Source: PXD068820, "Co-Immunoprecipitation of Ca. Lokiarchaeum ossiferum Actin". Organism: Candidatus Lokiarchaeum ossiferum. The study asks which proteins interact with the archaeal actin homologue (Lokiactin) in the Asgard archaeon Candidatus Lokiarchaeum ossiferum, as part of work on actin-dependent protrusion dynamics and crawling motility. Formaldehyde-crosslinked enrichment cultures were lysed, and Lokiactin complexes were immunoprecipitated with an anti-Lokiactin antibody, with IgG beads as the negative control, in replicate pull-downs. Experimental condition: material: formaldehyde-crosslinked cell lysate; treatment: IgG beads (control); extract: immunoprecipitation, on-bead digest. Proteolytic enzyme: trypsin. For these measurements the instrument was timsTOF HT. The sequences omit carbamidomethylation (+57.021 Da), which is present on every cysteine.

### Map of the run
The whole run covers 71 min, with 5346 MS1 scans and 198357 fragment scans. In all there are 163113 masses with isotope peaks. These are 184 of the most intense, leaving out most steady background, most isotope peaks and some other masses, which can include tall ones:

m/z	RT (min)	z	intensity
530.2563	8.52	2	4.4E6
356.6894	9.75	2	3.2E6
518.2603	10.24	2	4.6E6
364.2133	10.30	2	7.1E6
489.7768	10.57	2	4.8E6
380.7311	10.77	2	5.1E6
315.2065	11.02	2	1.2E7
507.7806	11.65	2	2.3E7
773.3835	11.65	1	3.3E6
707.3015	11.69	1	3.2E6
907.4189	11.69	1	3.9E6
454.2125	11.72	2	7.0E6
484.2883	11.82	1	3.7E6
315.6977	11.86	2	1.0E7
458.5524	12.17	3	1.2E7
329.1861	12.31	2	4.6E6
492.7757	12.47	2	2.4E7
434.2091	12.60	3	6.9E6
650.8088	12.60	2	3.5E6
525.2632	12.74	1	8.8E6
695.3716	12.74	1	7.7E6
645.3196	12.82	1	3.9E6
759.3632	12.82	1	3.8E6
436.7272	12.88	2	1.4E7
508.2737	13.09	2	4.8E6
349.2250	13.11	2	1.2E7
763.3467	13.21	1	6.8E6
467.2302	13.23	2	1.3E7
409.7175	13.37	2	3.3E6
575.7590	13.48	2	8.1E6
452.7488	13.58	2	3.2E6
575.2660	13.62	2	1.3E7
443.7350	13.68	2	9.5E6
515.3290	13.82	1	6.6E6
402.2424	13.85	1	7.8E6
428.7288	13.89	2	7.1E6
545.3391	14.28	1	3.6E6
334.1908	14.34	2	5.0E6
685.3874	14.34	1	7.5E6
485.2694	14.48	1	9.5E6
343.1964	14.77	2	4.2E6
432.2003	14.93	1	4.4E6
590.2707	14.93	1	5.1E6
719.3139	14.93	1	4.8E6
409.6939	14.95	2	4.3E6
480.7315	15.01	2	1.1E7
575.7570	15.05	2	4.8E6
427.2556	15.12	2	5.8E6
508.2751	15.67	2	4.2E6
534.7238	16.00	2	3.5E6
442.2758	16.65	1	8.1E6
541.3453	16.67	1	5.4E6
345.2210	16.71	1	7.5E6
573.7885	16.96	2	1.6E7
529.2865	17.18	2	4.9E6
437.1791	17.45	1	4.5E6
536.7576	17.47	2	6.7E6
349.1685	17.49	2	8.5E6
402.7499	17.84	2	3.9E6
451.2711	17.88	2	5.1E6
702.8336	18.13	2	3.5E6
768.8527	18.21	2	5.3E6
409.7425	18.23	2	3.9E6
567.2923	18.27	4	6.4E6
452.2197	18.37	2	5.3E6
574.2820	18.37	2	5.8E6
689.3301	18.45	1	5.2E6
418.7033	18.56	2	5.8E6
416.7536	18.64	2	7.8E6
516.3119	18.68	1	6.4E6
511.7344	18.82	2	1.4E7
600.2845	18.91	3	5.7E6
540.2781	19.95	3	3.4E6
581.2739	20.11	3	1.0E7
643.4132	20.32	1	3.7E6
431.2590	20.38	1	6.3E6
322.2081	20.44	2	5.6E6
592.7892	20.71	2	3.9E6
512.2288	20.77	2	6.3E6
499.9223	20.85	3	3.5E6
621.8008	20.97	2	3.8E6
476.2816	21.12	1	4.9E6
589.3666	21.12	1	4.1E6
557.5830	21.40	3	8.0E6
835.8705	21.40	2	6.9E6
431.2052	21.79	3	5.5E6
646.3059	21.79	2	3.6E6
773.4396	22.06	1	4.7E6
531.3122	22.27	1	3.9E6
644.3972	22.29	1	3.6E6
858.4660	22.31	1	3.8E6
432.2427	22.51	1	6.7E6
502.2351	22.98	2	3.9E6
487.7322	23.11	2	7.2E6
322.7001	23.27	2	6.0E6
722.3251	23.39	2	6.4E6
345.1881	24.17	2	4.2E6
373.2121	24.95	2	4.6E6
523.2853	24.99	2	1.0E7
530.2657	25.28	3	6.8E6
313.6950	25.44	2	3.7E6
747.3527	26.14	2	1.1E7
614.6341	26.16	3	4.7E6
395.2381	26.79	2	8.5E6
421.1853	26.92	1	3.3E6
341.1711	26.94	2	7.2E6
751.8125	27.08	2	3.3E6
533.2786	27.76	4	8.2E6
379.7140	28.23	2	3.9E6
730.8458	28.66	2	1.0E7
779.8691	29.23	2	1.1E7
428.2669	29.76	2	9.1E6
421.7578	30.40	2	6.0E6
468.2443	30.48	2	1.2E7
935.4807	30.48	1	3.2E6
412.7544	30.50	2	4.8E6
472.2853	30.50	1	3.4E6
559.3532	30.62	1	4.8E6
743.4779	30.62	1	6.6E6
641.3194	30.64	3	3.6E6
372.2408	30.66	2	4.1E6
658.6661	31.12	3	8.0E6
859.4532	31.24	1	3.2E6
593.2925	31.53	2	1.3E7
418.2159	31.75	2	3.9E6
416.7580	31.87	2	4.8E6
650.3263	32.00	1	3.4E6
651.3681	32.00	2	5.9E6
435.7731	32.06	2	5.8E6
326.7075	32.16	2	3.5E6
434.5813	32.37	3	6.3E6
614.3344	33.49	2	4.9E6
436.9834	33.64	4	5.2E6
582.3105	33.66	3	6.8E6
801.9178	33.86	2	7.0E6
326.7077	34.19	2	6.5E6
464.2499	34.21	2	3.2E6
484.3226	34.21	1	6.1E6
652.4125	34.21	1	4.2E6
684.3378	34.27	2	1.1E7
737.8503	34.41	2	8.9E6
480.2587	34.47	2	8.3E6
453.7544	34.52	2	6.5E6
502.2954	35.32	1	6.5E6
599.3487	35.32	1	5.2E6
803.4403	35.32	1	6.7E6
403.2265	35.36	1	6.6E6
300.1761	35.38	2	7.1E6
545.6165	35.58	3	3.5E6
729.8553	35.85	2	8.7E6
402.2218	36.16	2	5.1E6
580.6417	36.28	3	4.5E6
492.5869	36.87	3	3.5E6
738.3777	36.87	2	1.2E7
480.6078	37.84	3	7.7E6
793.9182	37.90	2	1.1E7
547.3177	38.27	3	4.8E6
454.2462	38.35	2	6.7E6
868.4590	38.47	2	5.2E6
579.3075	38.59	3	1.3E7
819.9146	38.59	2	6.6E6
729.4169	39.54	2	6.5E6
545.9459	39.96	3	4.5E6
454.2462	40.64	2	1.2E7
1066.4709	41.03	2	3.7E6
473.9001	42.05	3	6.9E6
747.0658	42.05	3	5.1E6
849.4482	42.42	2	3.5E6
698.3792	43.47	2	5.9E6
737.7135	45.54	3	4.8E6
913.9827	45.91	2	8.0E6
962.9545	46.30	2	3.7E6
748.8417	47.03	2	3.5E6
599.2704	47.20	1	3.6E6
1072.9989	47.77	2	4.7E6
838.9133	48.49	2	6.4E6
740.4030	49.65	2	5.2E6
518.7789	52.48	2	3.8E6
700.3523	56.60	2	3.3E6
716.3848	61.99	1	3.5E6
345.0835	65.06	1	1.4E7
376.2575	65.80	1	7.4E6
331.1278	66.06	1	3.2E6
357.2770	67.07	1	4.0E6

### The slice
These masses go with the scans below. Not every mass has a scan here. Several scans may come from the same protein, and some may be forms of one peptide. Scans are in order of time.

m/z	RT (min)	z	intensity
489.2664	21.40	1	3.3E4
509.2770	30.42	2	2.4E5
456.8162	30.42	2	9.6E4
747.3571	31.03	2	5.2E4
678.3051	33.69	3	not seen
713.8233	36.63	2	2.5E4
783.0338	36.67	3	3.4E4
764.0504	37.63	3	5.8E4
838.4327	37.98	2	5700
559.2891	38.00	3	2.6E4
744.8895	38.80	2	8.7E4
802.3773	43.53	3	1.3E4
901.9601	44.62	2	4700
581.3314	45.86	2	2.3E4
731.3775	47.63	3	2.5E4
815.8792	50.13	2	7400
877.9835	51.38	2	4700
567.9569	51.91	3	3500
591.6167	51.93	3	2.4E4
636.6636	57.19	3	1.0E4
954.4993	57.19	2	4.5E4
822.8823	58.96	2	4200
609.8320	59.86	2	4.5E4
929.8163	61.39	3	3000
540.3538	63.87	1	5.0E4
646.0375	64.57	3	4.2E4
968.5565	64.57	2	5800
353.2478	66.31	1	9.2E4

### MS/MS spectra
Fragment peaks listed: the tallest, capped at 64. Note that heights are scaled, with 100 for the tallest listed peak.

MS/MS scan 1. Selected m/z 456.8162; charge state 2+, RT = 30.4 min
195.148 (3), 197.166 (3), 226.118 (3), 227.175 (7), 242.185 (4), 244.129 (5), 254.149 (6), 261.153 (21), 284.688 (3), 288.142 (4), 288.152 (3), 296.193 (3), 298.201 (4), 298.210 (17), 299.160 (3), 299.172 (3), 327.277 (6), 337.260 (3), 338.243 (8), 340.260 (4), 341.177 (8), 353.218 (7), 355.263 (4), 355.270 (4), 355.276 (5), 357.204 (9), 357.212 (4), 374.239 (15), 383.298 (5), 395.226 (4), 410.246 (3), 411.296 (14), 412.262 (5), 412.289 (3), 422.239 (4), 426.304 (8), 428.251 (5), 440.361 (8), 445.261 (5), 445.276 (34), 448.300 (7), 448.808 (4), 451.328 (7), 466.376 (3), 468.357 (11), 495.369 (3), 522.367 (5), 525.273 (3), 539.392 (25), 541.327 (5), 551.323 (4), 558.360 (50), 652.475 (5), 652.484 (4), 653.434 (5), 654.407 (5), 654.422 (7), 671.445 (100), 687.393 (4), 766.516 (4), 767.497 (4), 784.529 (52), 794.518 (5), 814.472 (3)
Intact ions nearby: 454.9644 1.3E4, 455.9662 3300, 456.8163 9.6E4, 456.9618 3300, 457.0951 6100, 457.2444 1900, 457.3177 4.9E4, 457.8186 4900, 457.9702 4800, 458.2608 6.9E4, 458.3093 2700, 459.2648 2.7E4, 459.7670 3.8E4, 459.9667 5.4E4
Assignments: 261.153 (y2 +NK), 374.239 (y3 +I), 445.276 (y4 +A), 558.360 (y5 +L), 671.445 (y6 +I), 784.529 (y7 +I), 242.185 (b2 +KI), 355.270 (b3 +I), 468.357 (b4 +L), 539.392 (b5 +A), 652.475 (b6 +I), 766.516 (b7 +N), 244.129 (y2-17), 357.212 (y3-17), 428.251 (y4-17), 654.422 (y6-17), 767.497 (y7-17), 337.260 (b3-18), 338.243 (b3-17), 451.328 (b4-17), 522.367 (b5-17), 327.277 (a3), 440.361 (a4), 448.300 (p-17^2), 227.175 (int(II)), 298.210 (int(ILA)), 299.172 (int(AIN)), 340.260 (int(IIL)), 411.296 (int(IILA))
Suggested sequence: KIILAINK - very high, 99%
Source protein: Elongation factor 1-alpha (tuf, A0ABY6HQ50)

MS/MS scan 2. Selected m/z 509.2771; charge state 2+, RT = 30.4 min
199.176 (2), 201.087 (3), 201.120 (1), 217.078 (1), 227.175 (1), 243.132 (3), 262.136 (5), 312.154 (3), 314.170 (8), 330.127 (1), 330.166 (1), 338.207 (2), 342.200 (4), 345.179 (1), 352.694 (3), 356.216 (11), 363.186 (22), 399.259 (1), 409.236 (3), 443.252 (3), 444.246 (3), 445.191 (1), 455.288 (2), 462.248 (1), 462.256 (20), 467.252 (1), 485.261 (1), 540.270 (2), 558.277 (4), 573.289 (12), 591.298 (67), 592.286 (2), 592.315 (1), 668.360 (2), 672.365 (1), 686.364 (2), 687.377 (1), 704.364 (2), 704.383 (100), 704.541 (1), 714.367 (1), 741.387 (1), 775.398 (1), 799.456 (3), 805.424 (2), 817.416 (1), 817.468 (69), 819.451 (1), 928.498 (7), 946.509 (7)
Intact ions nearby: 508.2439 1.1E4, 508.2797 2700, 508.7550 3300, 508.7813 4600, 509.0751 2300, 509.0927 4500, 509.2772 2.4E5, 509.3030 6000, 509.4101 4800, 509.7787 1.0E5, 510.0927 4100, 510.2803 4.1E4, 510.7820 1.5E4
Assignments: 363.186 (y3 +TDK), 462.256 (y4 +V), 591.298 (y5 +E), 704.383 (y6 +I), 352.694 (y6^2), 817.468 (y7 +I), 409.236 (y7^2), 946.509 (y8 +E), 201.087 (b2 +AE), 314.170 (b3 +I), 345.179 (y3-18), 444.246 (y4-18), 573.289 (y5-18), 799.456 (y7-18), 928.498 (y8-18), 227.175 (int(II)), 243.132 (int(EI)), 312.154 (int(EVT-18)), 330.166 (int(EVT)), 338.207 (int(EII-18)), 342.200 (int(IEV)), 356.216 (int(EII)), 443.252 (int(IEVT)), 445.191 (int(EVTD)), 455.288 (int(IIEV)), 485.261 (int(EIIE))
Suggested sequence: AEIIEVTDK - very high, 99%
Source protein: Metallo-beta-lactamase domain-containing protein (NEF87_001675, A0ABY6HPD5)

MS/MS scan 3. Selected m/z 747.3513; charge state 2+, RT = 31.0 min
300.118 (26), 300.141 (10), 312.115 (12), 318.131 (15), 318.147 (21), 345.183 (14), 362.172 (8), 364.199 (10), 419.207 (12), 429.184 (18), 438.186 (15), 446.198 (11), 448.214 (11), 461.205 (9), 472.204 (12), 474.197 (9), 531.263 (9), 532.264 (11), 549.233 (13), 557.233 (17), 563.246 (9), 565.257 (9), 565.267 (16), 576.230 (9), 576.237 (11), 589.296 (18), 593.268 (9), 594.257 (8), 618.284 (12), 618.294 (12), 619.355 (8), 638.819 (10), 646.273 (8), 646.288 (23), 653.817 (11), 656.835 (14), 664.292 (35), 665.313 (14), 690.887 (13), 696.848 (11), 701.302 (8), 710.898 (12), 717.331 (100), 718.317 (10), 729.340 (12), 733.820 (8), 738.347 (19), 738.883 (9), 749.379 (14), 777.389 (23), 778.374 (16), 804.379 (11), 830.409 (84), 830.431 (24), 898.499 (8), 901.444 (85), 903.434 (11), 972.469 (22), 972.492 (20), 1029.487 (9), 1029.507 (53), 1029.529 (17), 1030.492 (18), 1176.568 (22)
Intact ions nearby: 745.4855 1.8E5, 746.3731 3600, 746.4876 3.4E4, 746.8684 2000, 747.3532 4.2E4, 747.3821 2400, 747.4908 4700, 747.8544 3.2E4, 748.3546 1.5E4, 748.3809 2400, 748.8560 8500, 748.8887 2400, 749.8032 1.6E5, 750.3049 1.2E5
Assignments: 531.263 (y5), 646.288 (y6 +D), 717.331 (y7 +A), 830.409 (y8 +I), 901.444 (y9 +A), 972.492 (y10 +A), 1029.507 (y11 +G), 1176.568 (y12 +F), 318.131 (b3 +TSE), 664.292 (b7), 777.389 (b8 +I), 300.118 (b3-18), 749.379 (a8), 738.347 (p-18^2)
Suggested sequence: TSEFGAAIADNGQGR - very high, 99%
Source protein: Elongation factor 1-alpha (tuf, A0ABY6HQ50)

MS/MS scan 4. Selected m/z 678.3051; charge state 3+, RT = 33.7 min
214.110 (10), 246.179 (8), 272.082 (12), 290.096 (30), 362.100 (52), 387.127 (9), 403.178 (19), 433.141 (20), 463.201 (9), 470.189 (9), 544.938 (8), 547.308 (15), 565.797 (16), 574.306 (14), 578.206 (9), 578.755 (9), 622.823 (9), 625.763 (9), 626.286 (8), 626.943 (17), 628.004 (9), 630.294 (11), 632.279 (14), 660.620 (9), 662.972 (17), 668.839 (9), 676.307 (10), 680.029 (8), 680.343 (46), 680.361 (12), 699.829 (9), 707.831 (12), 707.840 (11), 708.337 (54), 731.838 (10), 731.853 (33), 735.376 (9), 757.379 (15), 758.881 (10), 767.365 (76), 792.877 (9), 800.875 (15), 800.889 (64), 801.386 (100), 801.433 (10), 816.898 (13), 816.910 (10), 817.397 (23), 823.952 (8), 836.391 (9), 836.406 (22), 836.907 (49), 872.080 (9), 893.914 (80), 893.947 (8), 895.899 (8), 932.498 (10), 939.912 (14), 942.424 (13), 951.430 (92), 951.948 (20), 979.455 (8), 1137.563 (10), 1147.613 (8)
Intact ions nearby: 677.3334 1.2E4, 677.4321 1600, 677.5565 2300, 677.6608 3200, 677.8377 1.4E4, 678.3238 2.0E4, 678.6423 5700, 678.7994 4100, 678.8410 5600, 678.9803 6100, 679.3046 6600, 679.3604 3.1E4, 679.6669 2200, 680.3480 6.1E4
Assignments: 246.179 (y2 +VK), 1137.563 (y9), 707.831 (y11^2 +NY), 757.379 (y12^2 +V), 800.889 (y13^2 +S), 836.406 (y14^2 +A), 893.914 (y15^2 +D), 951.430 (y16^2 +D), 362.100 (b3 +MDD), 433.141 (b4 +A), 942.424 (y16-18^2), 801.386 (y13^2 isotope)
Suggested sequence: MDDASVNYSEERFNEVK - very high, 99%
Source protein: Elongation factor 1-alpha (tuf, A0ABY6HQ50)

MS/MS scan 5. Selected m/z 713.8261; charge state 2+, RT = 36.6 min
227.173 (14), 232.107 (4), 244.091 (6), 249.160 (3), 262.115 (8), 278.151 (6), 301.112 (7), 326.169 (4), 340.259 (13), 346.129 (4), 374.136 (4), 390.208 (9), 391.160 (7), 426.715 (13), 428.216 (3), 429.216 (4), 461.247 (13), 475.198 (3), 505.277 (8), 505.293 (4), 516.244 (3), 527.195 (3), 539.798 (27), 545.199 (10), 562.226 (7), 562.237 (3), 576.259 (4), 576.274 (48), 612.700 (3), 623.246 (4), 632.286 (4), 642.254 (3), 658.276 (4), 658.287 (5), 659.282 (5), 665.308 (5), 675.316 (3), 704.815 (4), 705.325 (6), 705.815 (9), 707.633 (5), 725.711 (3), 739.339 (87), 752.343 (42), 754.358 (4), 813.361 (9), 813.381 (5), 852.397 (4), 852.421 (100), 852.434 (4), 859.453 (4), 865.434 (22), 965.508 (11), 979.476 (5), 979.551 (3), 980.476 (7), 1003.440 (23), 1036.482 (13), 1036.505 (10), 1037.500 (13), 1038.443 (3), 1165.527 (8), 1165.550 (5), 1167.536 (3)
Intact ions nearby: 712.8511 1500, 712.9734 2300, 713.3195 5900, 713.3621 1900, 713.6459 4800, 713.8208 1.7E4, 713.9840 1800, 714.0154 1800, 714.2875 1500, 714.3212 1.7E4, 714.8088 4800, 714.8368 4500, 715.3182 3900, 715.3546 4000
Assignments: 278.151 (y2 +MK), 505.277 (y4 +IN), 665.308 (y5 +C), 752.343 (y6 +S), 865.434 (y7 +I), 979.476 (y8 +N), 1036.482 (y9 +G), 1165.527 (y10 +E), 262.115 (b2 +FN), 391.160 (b3 +E), 562.226 (b5 +GN), 675.316 (b6 +I), 374.136 (b3-17), 545.199 (b5-17), 658.287 (b6-17), 704.815 (p-18^2), 705.325 (p-17^2), 301.112 (int(NEG)), 475.198 (int(NISC))
Suggested sequence: FNEGNISCINMK - very high, 99%
Source protein: Metallo-beta-lactamase domain-containing protein (NEF87_001675, A0ABY6HPD5)

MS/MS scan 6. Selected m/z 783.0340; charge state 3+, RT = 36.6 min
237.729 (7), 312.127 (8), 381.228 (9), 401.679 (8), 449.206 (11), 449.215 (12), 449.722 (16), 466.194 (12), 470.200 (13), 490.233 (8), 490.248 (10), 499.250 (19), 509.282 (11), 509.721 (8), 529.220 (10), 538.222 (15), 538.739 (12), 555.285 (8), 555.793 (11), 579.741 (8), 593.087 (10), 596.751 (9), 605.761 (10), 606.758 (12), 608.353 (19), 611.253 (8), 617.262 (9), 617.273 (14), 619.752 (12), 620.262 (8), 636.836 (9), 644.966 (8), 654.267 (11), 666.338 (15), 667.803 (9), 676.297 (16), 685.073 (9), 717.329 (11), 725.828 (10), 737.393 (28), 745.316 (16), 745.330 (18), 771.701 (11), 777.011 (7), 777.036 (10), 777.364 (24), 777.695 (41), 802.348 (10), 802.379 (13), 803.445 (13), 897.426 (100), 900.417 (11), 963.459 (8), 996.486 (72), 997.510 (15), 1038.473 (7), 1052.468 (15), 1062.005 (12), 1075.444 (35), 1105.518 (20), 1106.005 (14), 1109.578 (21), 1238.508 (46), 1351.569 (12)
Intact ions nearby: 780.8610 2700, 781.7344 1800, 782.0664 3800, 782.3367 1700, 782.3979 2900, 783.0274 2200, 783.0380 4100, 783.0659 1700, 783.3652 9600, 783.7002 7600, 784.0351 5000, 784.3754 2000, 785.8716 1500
Assignments: -
Suggested sequence: no confident match

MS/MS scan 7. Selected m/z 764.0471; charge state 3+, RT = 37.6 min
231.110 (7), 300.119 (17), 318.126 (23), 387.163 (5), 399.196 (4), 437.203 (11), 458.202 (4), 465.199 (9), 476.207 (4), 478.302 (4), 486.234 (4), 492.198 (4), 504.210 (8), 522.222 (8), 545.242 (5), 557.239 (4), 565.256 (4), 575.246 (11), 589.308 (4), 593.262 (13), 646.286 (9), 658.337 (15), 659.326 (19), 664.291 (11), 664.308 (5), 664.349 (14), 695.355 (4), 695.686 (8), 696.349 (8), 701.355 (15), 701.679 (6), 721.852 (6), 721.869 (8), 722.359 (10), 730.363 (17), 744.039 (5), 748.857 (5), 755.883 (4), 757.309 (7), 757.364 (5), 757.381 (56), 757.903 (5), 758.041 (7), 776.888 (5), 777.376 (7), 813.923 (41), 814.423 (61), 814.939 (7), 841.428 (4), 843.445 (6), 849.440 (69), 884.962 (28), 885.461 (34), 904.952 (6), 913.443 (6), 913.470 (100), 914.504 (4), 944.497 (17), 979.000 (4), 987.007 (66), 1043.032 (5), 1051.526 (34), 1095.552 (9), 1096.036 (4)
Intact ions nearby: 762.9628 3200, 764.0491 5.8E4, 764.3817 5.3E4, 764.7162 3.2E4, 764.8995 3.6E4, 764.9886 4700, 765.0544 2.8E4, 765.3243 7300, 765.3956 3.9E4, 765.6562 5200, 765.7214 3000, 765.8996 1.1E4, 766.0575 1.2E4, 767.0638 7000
Relative to scan 3, this peptide measures about 796.43 Da heavier. The peaks in common include scan 3's b3, b7 and b8.
Assignments: 478.302 (y4), 664.349 (y12^2), 721.852 (y13^2 +D), 757.381 (y14^2 +A), 813.923 (y15^2 +I), 849.440 (y16^2 +A), 884.962 (y17^2 +A), 913.470 (y18^2 +G), 987.007 (y19^2 +F), 658.337 (y19^3), 1051.526 (y20^2 +E), 701.355 (y20^3), 730.363 (y21^3 +S), 318.126 (b3 +TSE), 465.199 (b4 +F), 522.222 (b5 +G), 593.262 (b6 +A), 664.291 (b7 +A), 777.376 (b8 +I), 748.857 (y14-17^2), 904.952 (y18-17^2), 300.119 (b3-18), 504.210 (b5-18), 575.246 (b6-18), 646.286 (b7-18), 437.203 (a4), 758.041 (p-18^3), 814.423 (y15^2 isotope), 885.461 (y17^2 isotope)
Suggested sequence: TSEFGAAIADNGQGREHAFLAK - high, 90%
Source protein: Elongation factor 1-alpha (tuf, A0ABY6HQ50)

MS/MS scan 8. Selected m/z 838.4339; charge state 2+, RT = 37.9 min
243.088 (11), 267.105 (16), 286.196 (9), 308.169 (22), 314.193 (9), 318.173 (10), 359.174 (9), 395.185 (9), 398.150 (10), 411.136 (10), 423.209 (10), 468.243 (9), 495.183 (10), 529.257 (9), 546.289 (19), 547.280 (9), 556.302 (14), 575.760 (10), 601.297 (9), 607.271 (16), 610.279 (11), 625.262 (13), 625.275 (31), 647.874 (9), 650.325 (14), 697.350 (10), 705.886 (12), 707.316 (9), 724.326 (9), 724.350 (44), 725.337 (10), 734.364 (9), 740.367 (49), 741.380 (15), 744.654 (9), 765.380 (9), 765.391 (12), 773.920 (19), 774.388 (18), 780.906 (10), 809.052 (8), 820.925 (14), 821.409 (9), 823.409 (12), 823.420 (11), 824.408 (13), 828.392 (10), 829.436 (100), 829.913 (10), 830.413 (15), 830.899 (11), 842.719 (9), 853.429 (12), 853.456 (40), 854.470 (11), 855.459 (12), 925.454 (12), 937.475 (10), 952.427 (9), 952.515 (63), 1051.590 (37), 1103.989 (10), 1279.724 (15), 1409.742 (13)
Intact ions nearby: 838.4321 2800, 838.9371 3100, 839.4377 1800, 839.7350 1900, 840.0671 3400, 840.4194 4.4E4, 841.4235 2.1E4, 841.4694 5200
Assignments: 318.173 (y3 +NGK), 546.289 (y5 +ID), 740.367 (y7 +GH), 853.456 (y8 +I), 952.515 (y9 +V), 1051.590 (y10 +V), 1409.742 (y13 +MNL), 773.920 (y14^2 +H), 267.105 (b2 +EH), 398.150 (b3 +M), 625.275 (b5 +NL), 724.350 (b6 +V), 823.409 (b7 +V), 765.380 (b14^2), 529.257 (y5-17), 468.243 (y9-17^2), 765.391 (y14-17^2), 607.271 (b5-18), 707.316 (b6-17), 829.436 (p-18^2), 829.913 (p-17^2), 308.169 (int(IGH)), 359.174 (int(MNL)), 830.413 (p-17^2 isotope)
Suggested sequence: EHMNLVVIGHIDNGK - very high, 99%
Source protein: Elongation factor 1-alpha (tuf, A0ABY6HQ50)

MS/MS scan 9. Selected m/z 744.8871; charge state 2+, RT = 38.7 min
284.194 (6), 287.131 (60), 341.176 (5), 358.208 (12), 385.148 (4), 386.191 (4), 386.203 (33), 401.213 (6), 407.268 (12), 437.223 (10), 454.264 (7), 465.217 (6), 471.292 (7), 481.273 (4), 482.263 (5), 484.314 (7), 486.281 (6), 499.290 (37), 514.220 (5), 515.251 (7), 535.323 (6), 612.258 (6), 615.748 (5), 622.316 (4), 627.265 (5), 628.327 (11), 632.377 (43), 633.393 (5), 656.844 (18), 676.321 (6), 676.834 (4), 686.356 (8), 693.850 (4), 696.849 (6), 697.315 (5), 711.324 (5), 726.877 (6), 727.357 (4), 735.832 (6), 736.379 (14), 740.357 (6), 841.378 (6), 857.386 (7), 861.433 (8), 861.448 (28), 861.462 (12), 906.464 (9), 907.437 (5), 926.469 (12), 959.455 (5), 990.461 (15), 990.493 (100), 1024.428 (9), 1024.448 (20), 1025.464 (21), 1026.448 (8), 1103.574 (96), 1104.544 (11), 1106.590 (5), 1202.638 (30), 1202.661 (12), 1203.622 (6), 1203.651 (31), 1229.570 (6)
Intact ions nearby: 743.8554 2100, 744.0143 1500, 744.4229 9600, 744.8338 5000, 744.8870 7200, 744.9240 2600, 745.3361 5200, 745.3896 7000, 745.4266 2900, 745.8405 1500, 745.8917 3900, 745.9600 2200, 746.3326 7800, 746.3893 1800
Assignments: 407.268 (y3 +FLK), 535.323 (y4 +Q), 632.377 (y5 +P), 861.448 (y7 +DN), 990.493 (y8 +E), 1103.574 (y9 +I), 1202.638 (y10 +V), 287.131 (b3 +TGQ), 386.203 (b4 +V), 499.290 (b5 +I), 628.327 (b6 +E), 857.386 (b8 +DN), 1229.570 (b11 +PQF), 656.844 (y11-18^2), 481.273 (b5-18), 482.263 (b5-17), 358.208 (a4), 471.292 (a5), 736.379 (p-17^2), 1203.651 (y10 isotope)
Suggested sequence: TGQVIEDNPQFLK - very high, 99%
Source protein: Elongation factor 1-alpha (tuf, A0ABY6HQ50)

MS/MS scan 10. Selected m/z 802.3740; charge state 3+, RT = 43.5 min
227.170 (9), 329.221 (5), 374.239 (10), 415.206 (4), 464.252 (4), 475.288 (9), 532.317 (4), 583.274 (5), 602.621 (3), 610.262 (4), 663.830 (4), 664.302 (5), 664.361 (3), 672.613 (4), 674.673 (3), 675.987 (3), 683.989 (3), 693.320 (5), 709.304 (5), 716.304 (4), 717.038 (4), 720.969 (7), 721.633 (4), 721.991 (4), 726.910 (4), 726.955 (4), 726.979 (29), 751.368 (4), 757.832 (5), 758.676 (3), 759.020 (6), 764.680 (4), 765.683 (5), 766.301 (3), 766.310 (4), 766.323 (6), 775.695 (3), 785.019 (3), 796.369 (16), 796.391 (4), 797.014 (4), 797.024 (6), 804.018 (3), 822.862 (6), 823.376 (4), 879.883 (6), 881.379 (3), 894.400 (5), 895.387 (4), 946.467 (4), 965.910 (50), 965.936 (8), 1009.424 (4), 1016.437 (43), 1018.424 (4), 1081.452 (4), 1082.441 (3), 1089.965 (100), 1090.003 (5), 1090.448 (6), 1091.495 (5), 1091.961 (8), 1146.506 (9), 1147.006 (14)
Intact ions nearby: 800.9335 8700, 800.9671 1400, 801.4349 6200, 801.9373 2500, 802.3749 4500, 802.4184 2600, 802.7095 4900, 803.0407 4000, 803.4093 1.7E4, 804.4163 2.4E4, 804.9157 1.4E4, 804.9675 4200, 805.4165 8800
Assignments: 693.320 (y6), 894.400 (y8 +NS), 1009.424 (y9 +D), 709.304 (y13^2), 766.323 (y14^2 +N), 822.862 (y15^2 +L), 879.883 (y16^2 +N), 965.910 (y18^2 +GD), 1016.437 (y19^2 +T), 1089.965 (y20^2 +F), 726.979 (y20^3), 1146.506 (y21^2 +L), 764.680 (y21^3), 374.239 (b3 +ILF), 475.288 (b4 +T), 532.317 (b5 +G), 1081.452 (y20-17^2), 796.369 (p-18^3), 1147.006 (y21^2 isotope)
Suggested sequence: ILFTGDNLNAEHADNSGCMLGR - very high, 99%
Source protein: Metallo-beta-lactamase domain-containing protein (NEF87_001675, A0ABY6HPD5)

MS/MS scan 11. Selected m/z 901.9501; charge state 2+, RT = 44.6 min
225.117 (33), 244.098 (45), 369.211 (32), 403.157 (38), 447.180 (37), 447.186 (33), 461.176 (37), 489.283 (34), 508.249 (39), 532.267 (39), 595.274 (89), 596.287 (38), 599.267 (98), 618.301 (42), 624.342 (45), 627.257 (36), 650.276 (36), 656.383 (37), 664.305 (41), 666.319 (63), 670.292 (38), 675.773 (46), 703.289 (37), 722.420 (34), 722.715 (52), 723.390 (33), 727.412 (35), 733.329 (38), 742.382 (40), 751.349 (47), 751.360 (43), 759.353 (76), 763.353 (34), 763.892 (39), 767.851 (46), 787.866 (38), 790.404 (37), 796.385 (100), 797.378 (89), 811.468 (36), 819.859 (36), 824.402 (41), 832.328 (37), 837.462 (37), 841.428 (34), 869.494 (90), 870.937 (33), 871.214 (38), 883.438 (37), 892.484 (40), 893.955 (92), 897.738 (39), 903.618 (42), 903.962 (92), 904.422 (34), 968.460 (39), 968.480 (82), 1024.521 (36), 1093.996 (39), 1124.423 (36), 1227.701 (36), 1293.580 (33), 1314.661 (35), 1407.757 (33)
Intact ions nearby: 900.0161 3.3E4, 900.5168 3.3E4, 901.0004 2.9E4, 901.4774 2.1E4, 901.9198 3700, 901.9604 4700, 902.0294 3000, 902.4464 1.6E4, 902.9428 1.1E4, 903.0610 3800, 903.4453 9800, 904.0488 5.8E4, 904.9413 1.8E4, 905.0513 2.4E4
Assignments: -
Suggested sequence: no reliable match

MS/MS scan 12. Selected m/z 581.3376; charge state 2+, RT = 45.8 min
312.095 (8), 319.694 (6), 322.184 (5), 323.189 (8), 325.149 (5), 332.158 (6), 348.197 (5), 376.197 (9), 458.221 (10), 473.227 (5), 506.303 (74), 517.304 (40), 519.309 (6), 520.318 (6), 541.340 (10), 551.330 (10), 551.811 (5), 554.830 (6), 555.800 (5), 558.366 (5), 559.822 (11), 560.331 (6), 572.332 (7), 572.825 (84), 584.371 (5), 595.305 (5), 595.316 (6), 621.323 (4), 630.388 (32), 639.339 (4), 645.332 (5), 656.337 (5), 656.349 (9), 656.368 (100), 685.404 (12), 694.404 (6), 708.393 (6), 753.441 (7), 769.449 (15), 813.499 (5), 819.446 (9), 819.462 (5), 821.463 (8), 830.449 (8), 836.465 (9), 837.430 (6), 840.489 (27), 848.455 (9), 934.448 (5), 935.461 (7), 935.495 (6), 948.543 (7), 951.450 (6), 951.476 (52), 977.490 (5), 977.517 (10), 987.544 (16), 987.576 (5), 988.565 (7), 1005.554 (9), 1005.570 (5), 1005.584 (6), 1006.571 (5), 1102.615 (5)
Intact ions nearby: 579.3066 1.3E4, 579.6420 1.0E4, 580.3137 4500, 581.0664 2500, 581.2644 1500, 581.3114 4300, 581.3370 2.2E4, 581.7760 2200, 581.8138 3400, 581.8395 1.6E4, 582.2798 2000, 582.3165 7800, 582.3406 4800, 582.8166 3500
Assignments: 322.184 (y2 +FR), 506.303 (y4 +LA), 621.323 (y5 +D), 948.543 (y8 +ITI), 1005.570 (y9 +G), 541.340 (b5), 656.368 (b6 +D), 769.449 (b7 +L), 840.489 (b8 +A), 987.544 (b9 +F), 376.197 (y3-17), 639.339 (b6-17), 572.332 (p-18^2), 572.825 (p-17^2), 1006.571 (y9 isotope)
Suggested sequence: RGITIDLAFR - very high, 99%
Source protein: Elongation factor 1-alpha (tuf, A0ABY6HQ50)

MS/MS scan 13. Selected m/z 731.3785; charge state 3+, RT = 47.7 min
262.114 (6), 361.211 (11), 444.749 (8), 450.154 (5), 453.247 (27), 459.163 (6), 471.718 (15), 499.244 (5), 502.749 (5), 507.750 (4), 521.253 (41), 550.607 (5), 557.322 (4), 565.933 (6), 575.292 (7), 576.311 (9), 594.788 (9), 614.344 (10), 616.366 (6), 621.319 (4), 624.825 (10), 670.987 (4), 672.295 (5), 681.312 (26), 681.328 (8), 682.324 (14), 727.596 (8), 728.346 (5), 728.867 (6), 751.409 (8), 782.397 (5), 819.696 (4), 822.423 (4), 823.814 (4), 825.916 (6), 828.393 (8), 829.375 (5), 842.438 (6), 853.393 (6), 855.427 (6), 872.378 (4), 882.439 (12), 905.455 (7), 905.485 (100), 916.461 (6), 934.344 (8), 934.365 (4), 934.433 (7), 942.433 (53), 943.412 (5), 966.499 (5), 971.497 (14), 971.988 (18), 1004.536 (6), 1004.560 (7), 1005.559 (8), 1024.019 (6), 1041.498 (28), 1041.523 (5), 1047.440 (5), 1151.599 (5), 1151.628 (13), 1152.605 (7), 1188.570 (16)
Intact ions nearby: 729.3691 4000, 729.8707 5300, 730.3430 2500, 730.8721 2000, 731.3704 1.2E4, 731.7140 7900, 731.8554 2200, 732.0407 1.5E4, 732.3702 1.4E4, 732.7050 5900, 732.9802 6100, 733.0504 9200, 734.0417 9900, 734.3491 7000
Assignments: 361.211 (y3 +VDK), 557.322 (y5 +PV), 614.344 (y6 +G), 751.409 (y7 +H), 905.485 (y9 +PG), 453.247 (y9^2), 1004.560 (y10 +V), 1151.628 (y11 +F), 576.311 (y11^2), 971.497 (y18^2), 681.328 (b6), 828.393 (b7 +F), 942.433 (b8 +N), 471.718 (b8^2), 1041.498 (b9 +V), 521.253 (b9^2), 1188.570 (b10 +F), 594.788 (b10^2), 916.461 (b17^2), 1005.559 (y10 isotope)
Suggested sequence: HIIDSDFNVFVPGHGPVVDK - very high, 99%
Source protein: Metallo-beta-lactamase domain-containing protein (NEF87_001675, A0ABY6HPD5)

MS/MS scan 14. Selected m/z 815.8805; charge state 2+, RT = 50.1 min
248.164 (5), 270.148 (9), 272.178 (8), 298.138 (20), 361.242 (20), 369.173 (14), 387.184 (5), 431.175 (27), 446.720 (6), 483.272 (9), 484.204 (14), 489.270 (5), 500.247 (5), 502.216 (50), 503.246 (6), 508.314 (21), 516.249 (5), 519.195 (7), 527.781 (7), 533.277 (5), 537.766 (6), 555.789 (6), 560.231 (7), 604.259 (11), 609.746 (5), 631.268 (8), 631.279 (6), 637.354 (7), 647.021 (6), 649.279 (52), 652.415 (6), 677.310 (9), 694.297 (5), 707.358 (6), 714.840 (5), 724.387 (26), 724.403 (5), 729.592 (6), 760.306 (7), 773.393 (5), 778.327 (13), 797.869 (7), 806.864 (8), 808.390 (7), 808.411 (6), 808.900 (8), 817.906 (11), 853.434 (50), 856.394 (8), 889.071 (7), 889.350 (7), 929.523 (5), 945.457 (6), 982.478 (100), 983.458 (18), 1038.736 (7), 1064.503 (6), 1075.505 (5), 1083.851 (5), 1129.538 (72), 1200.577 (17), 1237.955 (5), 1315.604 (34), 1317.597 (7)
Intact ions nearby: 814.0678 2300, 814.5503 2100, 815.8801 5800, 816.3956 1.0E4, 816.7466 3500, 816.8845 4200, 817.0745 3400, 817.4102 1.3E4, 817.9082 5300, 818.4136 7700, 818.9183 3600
Assignments: 248.164 (y2 +TK), 361.242 (y3 +I), 508.314 (y4 +F), 637.354 (y5 +E), 724.387 (y6 +S), 853.434 (y7 +E), 982.478 (y8 +E), 1129.538 (y9 +F), 1200.577 (y10 +A), 1315.604 (y11 +D), 714.840 (y12^2 +L), 431.175 (b4), 502.216 (b5 +A), 649.279 (b6 +F), 778.327 (b7 +E), 707.358 (y6-17), 298.138 (b3-18), 484.204 (b5-18), 631.268 (b6-18), 760.306 (b7-18), 889.350 (b8-18), 806.864 (p-18^2), 387.184 (int(SLDA))
Suggested sequence: DSLDAFEESEFITK - very high, 99%
Source protein: Glutamine synthetase (NEF87_001499, A0ABY6HRL2)

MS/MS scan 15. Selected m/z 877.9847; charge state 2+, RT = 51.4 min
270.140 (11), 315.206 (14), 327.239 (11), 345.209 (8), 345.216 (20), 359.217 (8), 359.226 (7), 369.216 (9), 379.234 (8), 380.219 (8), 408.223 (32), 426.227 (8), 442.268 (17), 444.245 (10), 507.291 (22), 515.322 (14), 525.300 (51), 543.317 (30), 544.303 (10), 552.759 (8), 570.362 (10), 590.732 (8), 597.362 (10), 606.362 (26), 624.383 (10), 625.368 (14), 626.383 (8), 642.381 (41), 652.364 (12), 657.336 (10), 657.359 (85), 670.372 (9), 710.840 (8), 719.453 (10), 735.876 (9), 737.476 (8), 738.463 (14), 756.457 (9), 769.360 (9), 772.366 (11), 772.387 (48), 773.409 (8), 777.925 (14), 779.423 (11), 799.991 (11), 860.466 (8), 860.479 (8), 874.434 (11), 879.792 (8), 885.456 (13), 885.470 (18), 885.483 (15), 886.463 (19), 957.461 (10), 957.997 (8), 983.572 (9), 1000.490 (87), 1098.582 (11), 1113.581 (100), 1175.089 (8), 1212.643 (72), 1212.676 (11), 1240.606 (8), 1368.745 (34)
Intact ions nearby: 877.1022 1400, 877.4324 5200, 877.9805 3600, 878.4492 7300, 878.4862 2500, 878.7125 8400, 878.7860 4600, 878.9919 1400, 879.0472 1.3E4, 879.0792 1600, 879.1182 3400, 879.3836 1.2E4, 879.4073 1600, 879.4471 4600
Assignments: 345.216 (y3 +PTK), 657.359 (y7), 772.387 (y8 +D), 885.470 (y9 +I), 1000.490 (y10 +D), 1113.581 (y11 +L), 1212.643 (y12 +V), 1368.745 (y14 +GV), 777.925 (y16^2 +SV), 444.245 (b5), 543.317 (b6 +V), 642.381 (b7 +V), 983.572 (b10 +LDI), 1098.582 (b11 +D), 270.140 (b3-18), 369.216 (b4-18), 426.227 (b5-18), 525.300 (b6-18), 624.383 (b7-18), 515.322 (a6)
Suggested sequence: TVSVGVVLDIDPGSAPTK - very high, 99%
Source protein: Elongation factor 1-alpha (tuf, A0ABY6HQ50)

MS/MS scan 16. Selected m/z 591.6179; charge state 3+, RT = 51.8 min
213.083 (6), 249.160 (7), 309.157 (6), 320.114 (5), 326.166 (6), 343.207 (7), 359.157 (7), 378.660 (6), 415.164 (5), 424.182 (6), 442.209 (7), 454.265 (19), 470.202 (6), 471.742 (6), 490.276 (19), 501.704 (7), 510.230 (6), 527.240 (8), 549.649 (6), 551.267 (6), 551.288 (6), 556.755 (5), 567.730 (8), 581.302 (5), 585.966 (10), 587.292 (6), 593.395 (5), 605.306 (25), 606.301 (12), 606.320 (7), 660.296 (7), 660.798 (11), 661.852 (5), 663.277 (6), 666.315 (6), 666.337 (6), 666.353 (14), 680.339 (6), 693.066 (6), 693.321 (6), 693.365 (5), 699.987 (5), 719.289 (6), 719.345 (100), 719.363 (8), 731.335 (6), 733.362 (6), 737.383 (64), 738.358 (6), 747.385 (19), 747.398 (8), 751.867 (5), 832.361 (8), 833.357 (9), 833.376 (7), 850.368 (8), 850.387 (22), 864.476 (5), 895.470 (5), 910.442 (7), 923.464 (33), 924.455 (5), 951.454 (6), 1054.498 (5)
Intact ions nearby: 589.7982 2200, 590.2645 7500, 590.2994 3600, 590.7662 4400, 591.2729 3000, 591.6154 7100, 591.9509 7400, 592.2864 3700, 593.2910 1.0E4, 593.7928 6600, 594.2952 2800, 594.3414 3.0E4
Assignments: 343.207 (y3 +APR), 490.276 (y4 +F), 605.306 (y5 +D), 719.345 (y6 +N), 850.387 (y7 +M), 660.296 (y11^2), 454.265 (b4), 666.353 (b6 +PD), 737.383 (b7 +A), 923.464 (b8 +W), 1054.498 (b9 +M), 587.292 (y5-18), 833.357 (y7-17), 510.230 (y8-17^2), 719.363 (b7-18), 895.470 (a8), 470.202 (int(PDAW)), 680.339 (int(PLPDAW)), 660.798 (y11^2 isotope)
Suggested sequence: KDPLPDAWMNDFAPR - very high, 99%
Source protein: Metallo-beta-lactamase domain-containing protein (NEF87_001675, A0ABY6HPD5)

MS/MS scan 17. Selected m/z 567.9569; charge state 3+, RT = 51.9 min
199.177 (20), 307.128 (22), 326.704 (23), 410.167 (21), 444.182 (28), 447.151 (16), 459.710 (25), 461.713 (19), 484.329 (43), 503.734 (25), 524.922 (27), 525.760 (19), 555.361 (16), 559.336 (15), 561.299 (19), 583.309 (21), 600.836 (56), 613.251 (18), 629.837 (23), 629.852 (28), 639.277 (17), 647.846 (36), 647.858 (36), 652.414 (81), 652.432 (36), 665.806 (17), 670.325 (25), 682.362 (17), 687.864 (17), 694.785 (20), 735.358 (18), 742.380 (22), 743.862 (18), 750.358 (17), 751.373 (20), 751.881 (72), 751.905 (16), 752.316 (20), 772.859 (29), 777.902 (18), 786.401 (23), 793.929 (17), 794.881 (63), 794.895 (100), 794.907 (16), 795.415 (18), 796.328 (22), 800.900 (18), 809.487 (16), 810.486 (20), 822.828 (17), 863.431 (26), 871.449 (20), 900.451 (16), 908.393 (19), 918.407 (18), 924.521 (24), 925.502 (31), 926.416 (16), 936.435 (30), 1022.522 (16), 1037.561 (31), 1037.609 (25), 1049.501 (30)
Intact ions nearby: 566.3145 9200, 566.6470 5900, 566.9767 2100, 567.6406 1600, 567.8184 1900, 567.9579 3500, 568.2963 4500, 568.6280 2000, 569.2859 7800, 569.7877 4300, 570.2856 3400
Assignments: 559.336 (y5), 809.487 (y7 +LH), 924.521 (y8 +D), 1037.609 (y9 +L), 600.836 (y10^2 +Y), 751.373 (y13^2 +EDG), 794.895 (y14^2 +S), 742.380 (y13-18^2)
Suggested sequence: LSEDGYLDLHDLIAK - very high, 98%
Source protein: Cysteine desulfurase (NEF87_000387, A0ABY6HKQ2)

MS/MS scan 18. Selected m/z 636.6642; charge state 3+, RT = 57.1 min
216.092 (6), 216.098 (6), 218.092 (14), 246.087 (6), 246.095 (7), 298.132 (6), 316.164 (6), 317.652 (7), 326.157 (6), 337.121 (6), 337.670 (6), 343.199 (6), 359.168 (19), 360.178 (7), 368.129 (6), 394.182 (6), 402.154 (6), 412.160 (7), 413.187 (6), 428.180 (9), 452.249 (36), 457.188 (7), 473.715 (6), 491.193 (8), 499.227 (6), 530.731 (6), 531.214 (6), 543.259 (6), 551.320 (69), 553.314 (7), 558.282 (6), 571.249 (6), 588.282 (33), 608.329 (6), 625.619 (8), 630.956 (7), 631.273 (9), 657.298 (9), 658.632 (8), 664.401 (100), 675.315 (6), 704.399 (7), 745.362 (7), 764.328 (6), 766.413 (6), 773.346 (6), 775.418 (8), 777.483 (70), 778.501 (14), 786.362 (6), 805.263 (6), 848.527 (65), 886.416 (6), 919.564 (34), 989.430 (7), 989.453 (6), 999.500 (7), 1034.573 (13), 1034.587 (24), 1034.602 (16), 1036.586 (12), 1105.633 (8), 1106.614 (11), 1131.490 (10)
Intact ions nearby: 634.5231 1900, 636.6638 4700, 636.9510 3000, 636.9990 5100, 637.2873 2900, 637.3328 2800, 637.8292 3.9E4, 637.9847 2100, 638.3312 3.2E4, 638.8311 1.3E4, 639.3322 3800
Assignments: 452.249 (y4), 551.320 (y5 +V), 664.401 (y6 +L), 777.483 (y7 +I), 848.527 (y8 +A), 919.564 (y9 +A), 1034.587 (y10 +D), 1105.633 (y11 +A), 553.314 (y11^2), 775.418 (y16^2), 246.087 (b2 +NM), 359.168 (b3 +I), 588.282 (b6 +TGA), 675.315 (b7 +S), 989.430 (b10 +QAD), 1131.490 (b12 +AA), 608.329 (y12-18^2), 766.413 (y16-18^2), 499.227 (b5-18), 571.249 (b6-17), 657.298 (b7-18), 218.092 (a2), 216.098 (int(SQ)), 343.199 (int(ITGA))
Suggested sequence: NMITGASQADAAILVFSAK - very high, 99%
Source protein: Elongation factor 1-alpha (tuf, A0ABY6HQ50)

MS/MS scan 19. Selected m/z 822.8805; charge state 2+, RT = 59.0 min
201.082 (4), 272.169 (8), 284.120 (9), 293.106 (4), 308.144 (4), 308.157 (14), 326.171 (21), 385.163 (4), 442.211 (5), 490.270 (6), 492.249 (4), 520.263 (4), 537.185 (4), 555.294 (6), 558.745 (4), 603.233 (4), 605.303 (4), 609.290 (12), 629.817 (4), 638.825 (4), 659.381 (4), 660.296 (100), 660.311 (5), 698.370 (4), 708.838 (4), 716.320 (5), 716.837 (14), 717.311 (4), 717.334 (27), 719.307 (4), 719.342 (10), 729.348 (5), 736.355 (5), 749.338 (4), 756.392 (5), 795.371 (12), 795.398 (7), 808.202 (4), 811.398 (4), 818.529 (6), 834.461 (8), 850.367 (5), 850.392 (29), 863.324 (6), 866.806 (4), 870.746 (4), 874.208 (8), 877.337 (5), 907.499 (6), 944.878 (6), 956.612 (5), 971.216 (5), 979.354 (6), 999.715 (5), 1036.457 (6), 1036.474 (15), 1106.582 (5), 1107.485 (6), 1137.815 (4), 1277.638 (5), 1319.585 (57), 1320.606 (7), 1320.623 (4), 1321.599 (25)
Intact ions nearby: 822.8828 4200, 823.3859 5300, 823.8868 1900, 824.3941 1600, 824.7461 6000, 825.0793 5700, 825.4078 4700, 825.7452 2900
Against scan 16, this peptide measures about 128.09 Da lighter. Shared peaks include scan 16's y4, y5, y6, y7 and y11^2. Shifted by that mass: scan 16's b4 to 326.171 (b3 here), b7 to 609.290 (b6 here), b8 to 795.371 (b7 here).
Assignments: 272.169 (y2 +PR), 490.270 (y4 +FA), 605.303 (y5 +D), 719.342 (y6 +N), 850.392 (y7 +M), 1036.474 (y8 +W), 1107.485 (y9 +A), 1319.585 (y11 +PD), 660.296 (y11^2), 716.837 (y12^2 +L), 326.171 (b3 +DPL), 609.290 (b6 +PDA), 795.371 (b7 +W), 308.157 (b3-18)
Suggested sequence: DPLPDAWMNDFAPR - very high, 99%
Source protein: Metallo-beta-lactamase domain-containing protein (NEF87_001675, A0ABY6HPD5)

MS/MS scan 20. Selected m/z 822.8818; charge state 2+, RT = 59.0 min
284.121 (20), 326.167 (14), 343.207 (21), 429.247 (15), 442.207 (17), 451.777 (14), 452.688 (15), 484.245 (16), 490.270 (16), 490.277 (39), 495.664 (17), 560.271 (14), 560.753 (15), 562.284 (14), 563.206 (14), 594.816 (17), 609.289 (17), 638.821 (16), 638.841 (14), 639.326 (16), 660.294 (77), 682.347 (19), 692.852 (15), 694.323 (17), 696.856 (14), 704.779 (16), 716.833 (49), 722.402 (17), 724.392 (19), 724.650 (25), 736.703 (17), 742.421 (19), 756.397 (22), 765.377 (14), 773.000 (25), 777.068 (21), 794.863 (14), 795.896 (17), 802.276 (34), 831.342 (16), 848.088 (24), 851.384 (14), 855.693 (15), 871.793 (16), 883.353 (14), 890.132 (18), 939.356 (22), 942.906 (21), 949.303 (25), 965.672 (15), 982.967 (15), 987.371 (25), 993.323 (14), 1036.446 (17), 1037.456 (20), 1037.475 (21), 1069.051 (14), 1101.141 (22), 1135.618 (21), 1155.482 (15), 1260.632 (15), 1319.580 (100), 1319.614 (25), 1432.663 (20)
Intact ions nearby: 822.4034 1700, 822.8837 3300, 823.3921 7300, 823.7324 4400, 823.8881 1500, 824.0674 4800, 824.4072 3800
The same precursor as scan 19 and at about the same time. The peaks in common include scan 19's b3, b6, y4, y11, y11^2 and y12^2.
Assignments: 343.207 (y3 +APR), 490.277 (y4 +F), 1319.580 (y11), 660.294 (y11^2), 1432.663 (y12 +L), 716.833 (y12^2), 765.377 (y13^2 +P), 326.167 (b3 +DPL), 609.289 (b6 +PDA), 1155.482 (b10), 284.121 (int(PDA))
Suggested sequence: DPLPDAWMNDFAPR - high, 90%
Source protein: Metallo-beta-lactamase domain-containing protein (NEF87_001675, A0ABY6HPD5)

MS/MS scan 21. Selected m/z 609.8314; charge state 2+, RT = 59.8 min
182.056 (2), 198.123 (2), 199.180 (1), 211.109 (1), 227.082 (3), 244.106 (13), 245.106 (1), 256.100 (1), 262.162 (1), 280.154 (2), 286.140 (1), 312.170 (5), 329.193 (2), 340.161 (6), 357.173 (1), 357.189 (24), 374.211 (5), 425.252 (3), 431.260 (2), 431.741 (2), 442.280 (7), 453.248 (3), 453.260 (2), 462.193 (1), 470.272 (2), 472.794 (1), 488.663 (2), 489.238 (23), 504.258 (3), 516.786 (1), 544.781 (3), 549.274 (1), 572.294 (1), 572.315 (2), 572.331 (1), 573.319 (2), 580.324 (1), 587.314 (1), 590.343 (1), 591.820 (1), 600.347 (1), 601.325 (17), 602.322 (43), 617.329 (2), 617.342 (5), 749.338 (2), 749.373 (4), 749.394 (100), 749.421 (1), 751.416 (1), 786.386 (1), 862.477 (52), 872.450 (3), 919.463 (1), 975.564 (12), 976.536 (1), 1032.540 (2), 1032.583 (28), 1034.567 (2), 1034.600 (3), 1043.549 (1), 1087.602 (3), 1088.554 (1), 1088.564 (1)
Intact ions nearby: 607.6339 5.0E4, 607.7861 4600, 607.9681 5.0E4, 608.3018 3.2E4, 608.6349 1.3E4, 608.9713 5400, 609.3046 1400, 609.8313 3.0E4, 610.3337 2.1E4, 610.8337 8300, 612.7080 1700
Assignments: 374.211 (y4), 489.238 (y5 +D), 602.322 (y6 +I), 749.394 (y7 +F), 862.477 (y8 +I), 431.741 (y8^2), 975.564 (y9 +L), 1032.583 (y10 +G), 516.786 (y10^2), 244.106 (b2 +WG), 357.189 (b3 +L), 470.272 (b4 +I), 617.342 (b5 +F), 329.193 (a3), 442.280 (a4), 601.325 (p-17^2), 357.173 (int(IDAG)), 431.260 (int(GLIF))
Suggested sequence: WGLIFIDAGAR - very high, 99%
Source protein: Metallo-beta-lactamase domain-containing protein (NEF87_001675, A0ABY6HPD5)

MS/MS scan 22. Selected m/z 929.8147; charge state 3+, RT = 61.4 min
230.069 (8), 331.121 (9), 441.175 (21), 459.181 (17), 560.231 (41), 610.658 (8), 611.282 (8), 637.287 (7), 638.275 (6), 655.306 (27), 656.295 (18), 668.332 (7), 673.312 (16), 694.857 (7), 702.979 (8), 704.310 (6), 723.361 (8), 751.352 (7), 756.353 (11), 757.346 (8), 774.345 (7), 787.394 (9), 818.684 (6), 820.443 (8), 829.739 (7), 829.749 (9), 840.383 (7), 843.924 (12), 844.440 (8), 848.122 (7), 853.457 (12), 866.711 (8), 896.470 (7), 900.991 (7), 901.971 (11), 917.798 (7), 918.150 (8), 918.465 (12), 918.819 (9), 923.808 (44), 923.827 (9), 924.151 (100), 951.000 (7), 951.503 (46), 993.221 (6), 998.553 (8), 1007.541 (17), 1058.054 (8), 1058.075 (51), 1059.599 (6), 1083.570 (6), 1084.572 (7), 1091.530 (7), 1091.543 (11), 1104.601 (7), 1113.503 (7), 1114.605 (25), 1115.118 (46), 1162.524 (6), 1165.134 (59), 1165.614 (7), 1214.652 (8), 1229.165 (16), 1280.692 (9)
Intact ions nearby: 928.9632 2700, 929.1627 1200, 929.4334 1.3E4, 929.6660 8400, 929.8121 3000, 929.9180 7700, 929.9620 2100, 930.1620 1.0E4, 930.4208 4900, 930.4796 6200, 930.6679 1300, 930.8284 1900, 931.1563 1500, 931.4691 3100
Assignments: 694.857 (y11^2), 723.361 (y12^2 +G), 787.394 (y13^2 +Q), 843.924 (y14^2 +I), 951.000 (y16^2 +TL), 1007.541 (y17^2 +L), 1058.075 (y18^2 +T), 1114.605 (y19^2 +L), 1165.134 (y20^2 +T), 1229.165 (y21^2 +Q), 853.457 (y22^3 +T), 331.121 (b3 +DNT), 459.181 (b4 +Q), 560.231 (b5 +T), 673.312 (b6 +L), 1214.652 (b11), 998.553 (y17-18^2), 441.175 (b4-18), 655.306 (b6-18), 656.295 (b6-17), 756.353 (b7-18), 757.346 (b7-17), 1083.570 (b10-18), 1084.572 (b10-17), 923.808 (p-18^3), 924.151 (p-17^3)
Suggested sequence: DNTQTLTLTLIQGHTPCSILIEYR - high, 90%
Source protein: Metallo-beta-lactamase domain-containing protein (NEF87_001675, A0ABY6HPD5)

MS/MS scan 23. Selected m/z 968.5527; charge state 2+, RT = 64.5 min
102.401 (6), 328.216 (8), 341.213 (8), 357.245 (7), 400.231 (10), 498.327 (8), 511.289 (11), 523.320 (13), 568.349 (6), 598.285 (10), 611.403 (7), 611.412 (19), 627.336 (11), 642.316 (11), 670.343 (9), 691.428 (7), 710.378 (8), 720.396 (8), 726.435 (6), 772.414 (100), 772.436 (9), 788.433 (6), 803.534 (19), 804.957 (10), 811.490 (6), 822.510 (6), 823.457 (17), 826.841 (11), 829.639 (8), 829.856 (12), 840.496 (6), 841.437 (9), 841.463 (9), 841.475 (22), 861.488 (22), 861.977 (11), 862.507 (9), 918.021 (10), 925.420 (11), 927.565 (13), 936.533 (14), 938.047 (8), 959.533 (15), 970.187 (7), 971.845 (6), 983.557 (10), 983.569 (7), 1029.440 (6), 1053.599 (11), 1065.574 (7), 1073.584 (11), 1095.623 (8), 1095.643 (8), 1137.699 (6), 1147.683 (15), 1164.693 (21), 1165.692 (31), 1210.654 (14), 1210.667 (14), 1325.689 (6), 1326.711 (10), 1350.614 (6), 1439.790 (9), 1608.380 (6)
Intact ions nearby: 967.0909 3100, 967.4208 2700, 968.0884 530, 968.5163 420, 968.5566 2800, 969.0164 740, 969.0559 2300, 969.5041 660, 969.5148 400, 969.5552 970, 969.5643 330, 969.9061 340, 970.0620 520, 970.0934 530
Assignments: 772.414 (y7), 1095.643 (y10 +LPI), 1210.667 (y11 +D), 1325.689 (y12 +D), 804.957 (y15^2 +GIL), 861.488 (y16^2 +L), 918.021 (y17^2 +L), 498.327 (b5), 611.412 (b6 +L), 726.435 (b7 +D), 841.463 (b8 +D), 1164.693 (b11 +LPI), 823.457 (b8-18), 936.533 (b9-18), 959.533 (p-18^2), 511.289 (int(PSKPT)), 523.320 (int(PIPSK))
Suggested sequence: TLLGILDDLPIPSKPTDK - high, 90%
Source protein: Elongation factor 1-alpha (tuf, A0ABY6HQ50)

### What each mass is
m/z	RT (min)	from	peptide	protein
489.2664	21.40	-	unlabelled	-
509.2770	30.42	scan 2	AEIIEVTDK	Metallo-beta-lactamase domain-containing protein (A0ABY6HPD5)
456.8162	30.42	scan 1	KIILAINK	tuf
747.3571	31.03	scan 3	TSEFGAAIADNGQGR	tuf
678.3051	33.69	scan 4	MDDASVNYSEERFNEVK	tuf
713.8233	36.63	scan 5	FNEGNISCINMK	Metallo-beta-lactamase domain-containing protein (A0ABY6HPD5)
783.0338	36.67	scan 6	unlabelled	-
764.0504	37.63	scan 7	TSEFGAAIADNGQGREHAFLAK	tuf
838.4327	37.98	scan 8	EHMNLVVIGHIDNGK	tuf
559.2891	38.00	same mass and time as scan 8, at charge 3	EHMNLVVIGHIDNGK	tuf
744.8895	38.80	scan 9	TGQVIEDNPQFLK	tuf
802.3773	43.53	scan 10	ILFTGDNLNAEHADNSGCMLGR	Metallo-beta-lactamase domain-containing protein (A0ABY6HPD5)
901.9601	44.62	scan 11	unlabelled	-
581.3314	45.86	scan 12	RGITIDLAFR	tuf
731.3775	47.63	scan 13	HIIDSDFNVFVPGHGPVVDK	Metallo-beta-lactamase domain-containing protein (A0ABY6HPD5)
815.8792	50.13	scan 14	DSLDAFEESEFITK	Glutamine synthetase (A0ABY6HRL2)
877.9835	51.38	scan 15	TVSVGVVLDIDPGSAPTK	tuf
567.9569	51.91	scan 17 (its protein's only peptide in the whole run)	LSEDGYLDLHDLIAK	Cysteine desulfurase (A0ABY6HKQ2) (rests on one peptide)
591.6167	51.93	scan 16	KDPLPDAWMNDFAPR	Metallo-beta-lactamase domain-containing protein (A0ABY6HPD5)
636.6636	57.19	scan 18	NMITGASQADAAILVFSAK	tuf
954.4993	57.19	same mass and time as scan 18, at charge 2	NMITGASQADAAILVFSAK	tuf
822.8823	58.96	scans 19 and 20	DPLPDAWMNDFAPR	Metallo-beta-lactamase domain-containing protein (A0ABY6HPD5)
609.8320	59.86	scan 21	WGLIFIDAGAR	Metallo-beta-lactamase domain-containing protein (A0ABY6HPD5)
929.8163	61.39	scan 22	DNTQTLTLTLIQGHTPCSILIEYR	Metallo-beta-lactamase domain-containing protein (A0ABY6HPD5)
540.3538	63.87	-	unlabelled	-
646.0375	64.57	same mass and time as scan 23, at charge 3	TLLGILDDLPIPSKPTDK	tuf
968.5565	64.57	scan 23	TLLGILDDLPIPSKPTDK	tuf
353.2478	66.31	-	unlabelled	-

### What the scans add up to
- Scans 1, 3, 4, 7, 8, 9, 12, 15, 18 and 23: 10 peptides of Elongation factor 1-alpha (tuf, A0ABY6HQ50). These scans cover residues 6-20, 69-78, 101-141, 147-171, 216-233, 374-386 and 423-440 of its 443 residues.
- Scans 2, 5, 10, 13, 16, 19, 20, 21 and 22: 8 peptides of Metallo-beta-lactamase domain-containing protein (NEF87_001675, A0ABY6HPD5). These scans cover residues 6-14, 25-47, 129-143, 164-187, 196-217 and 227-246 of its 312 residues.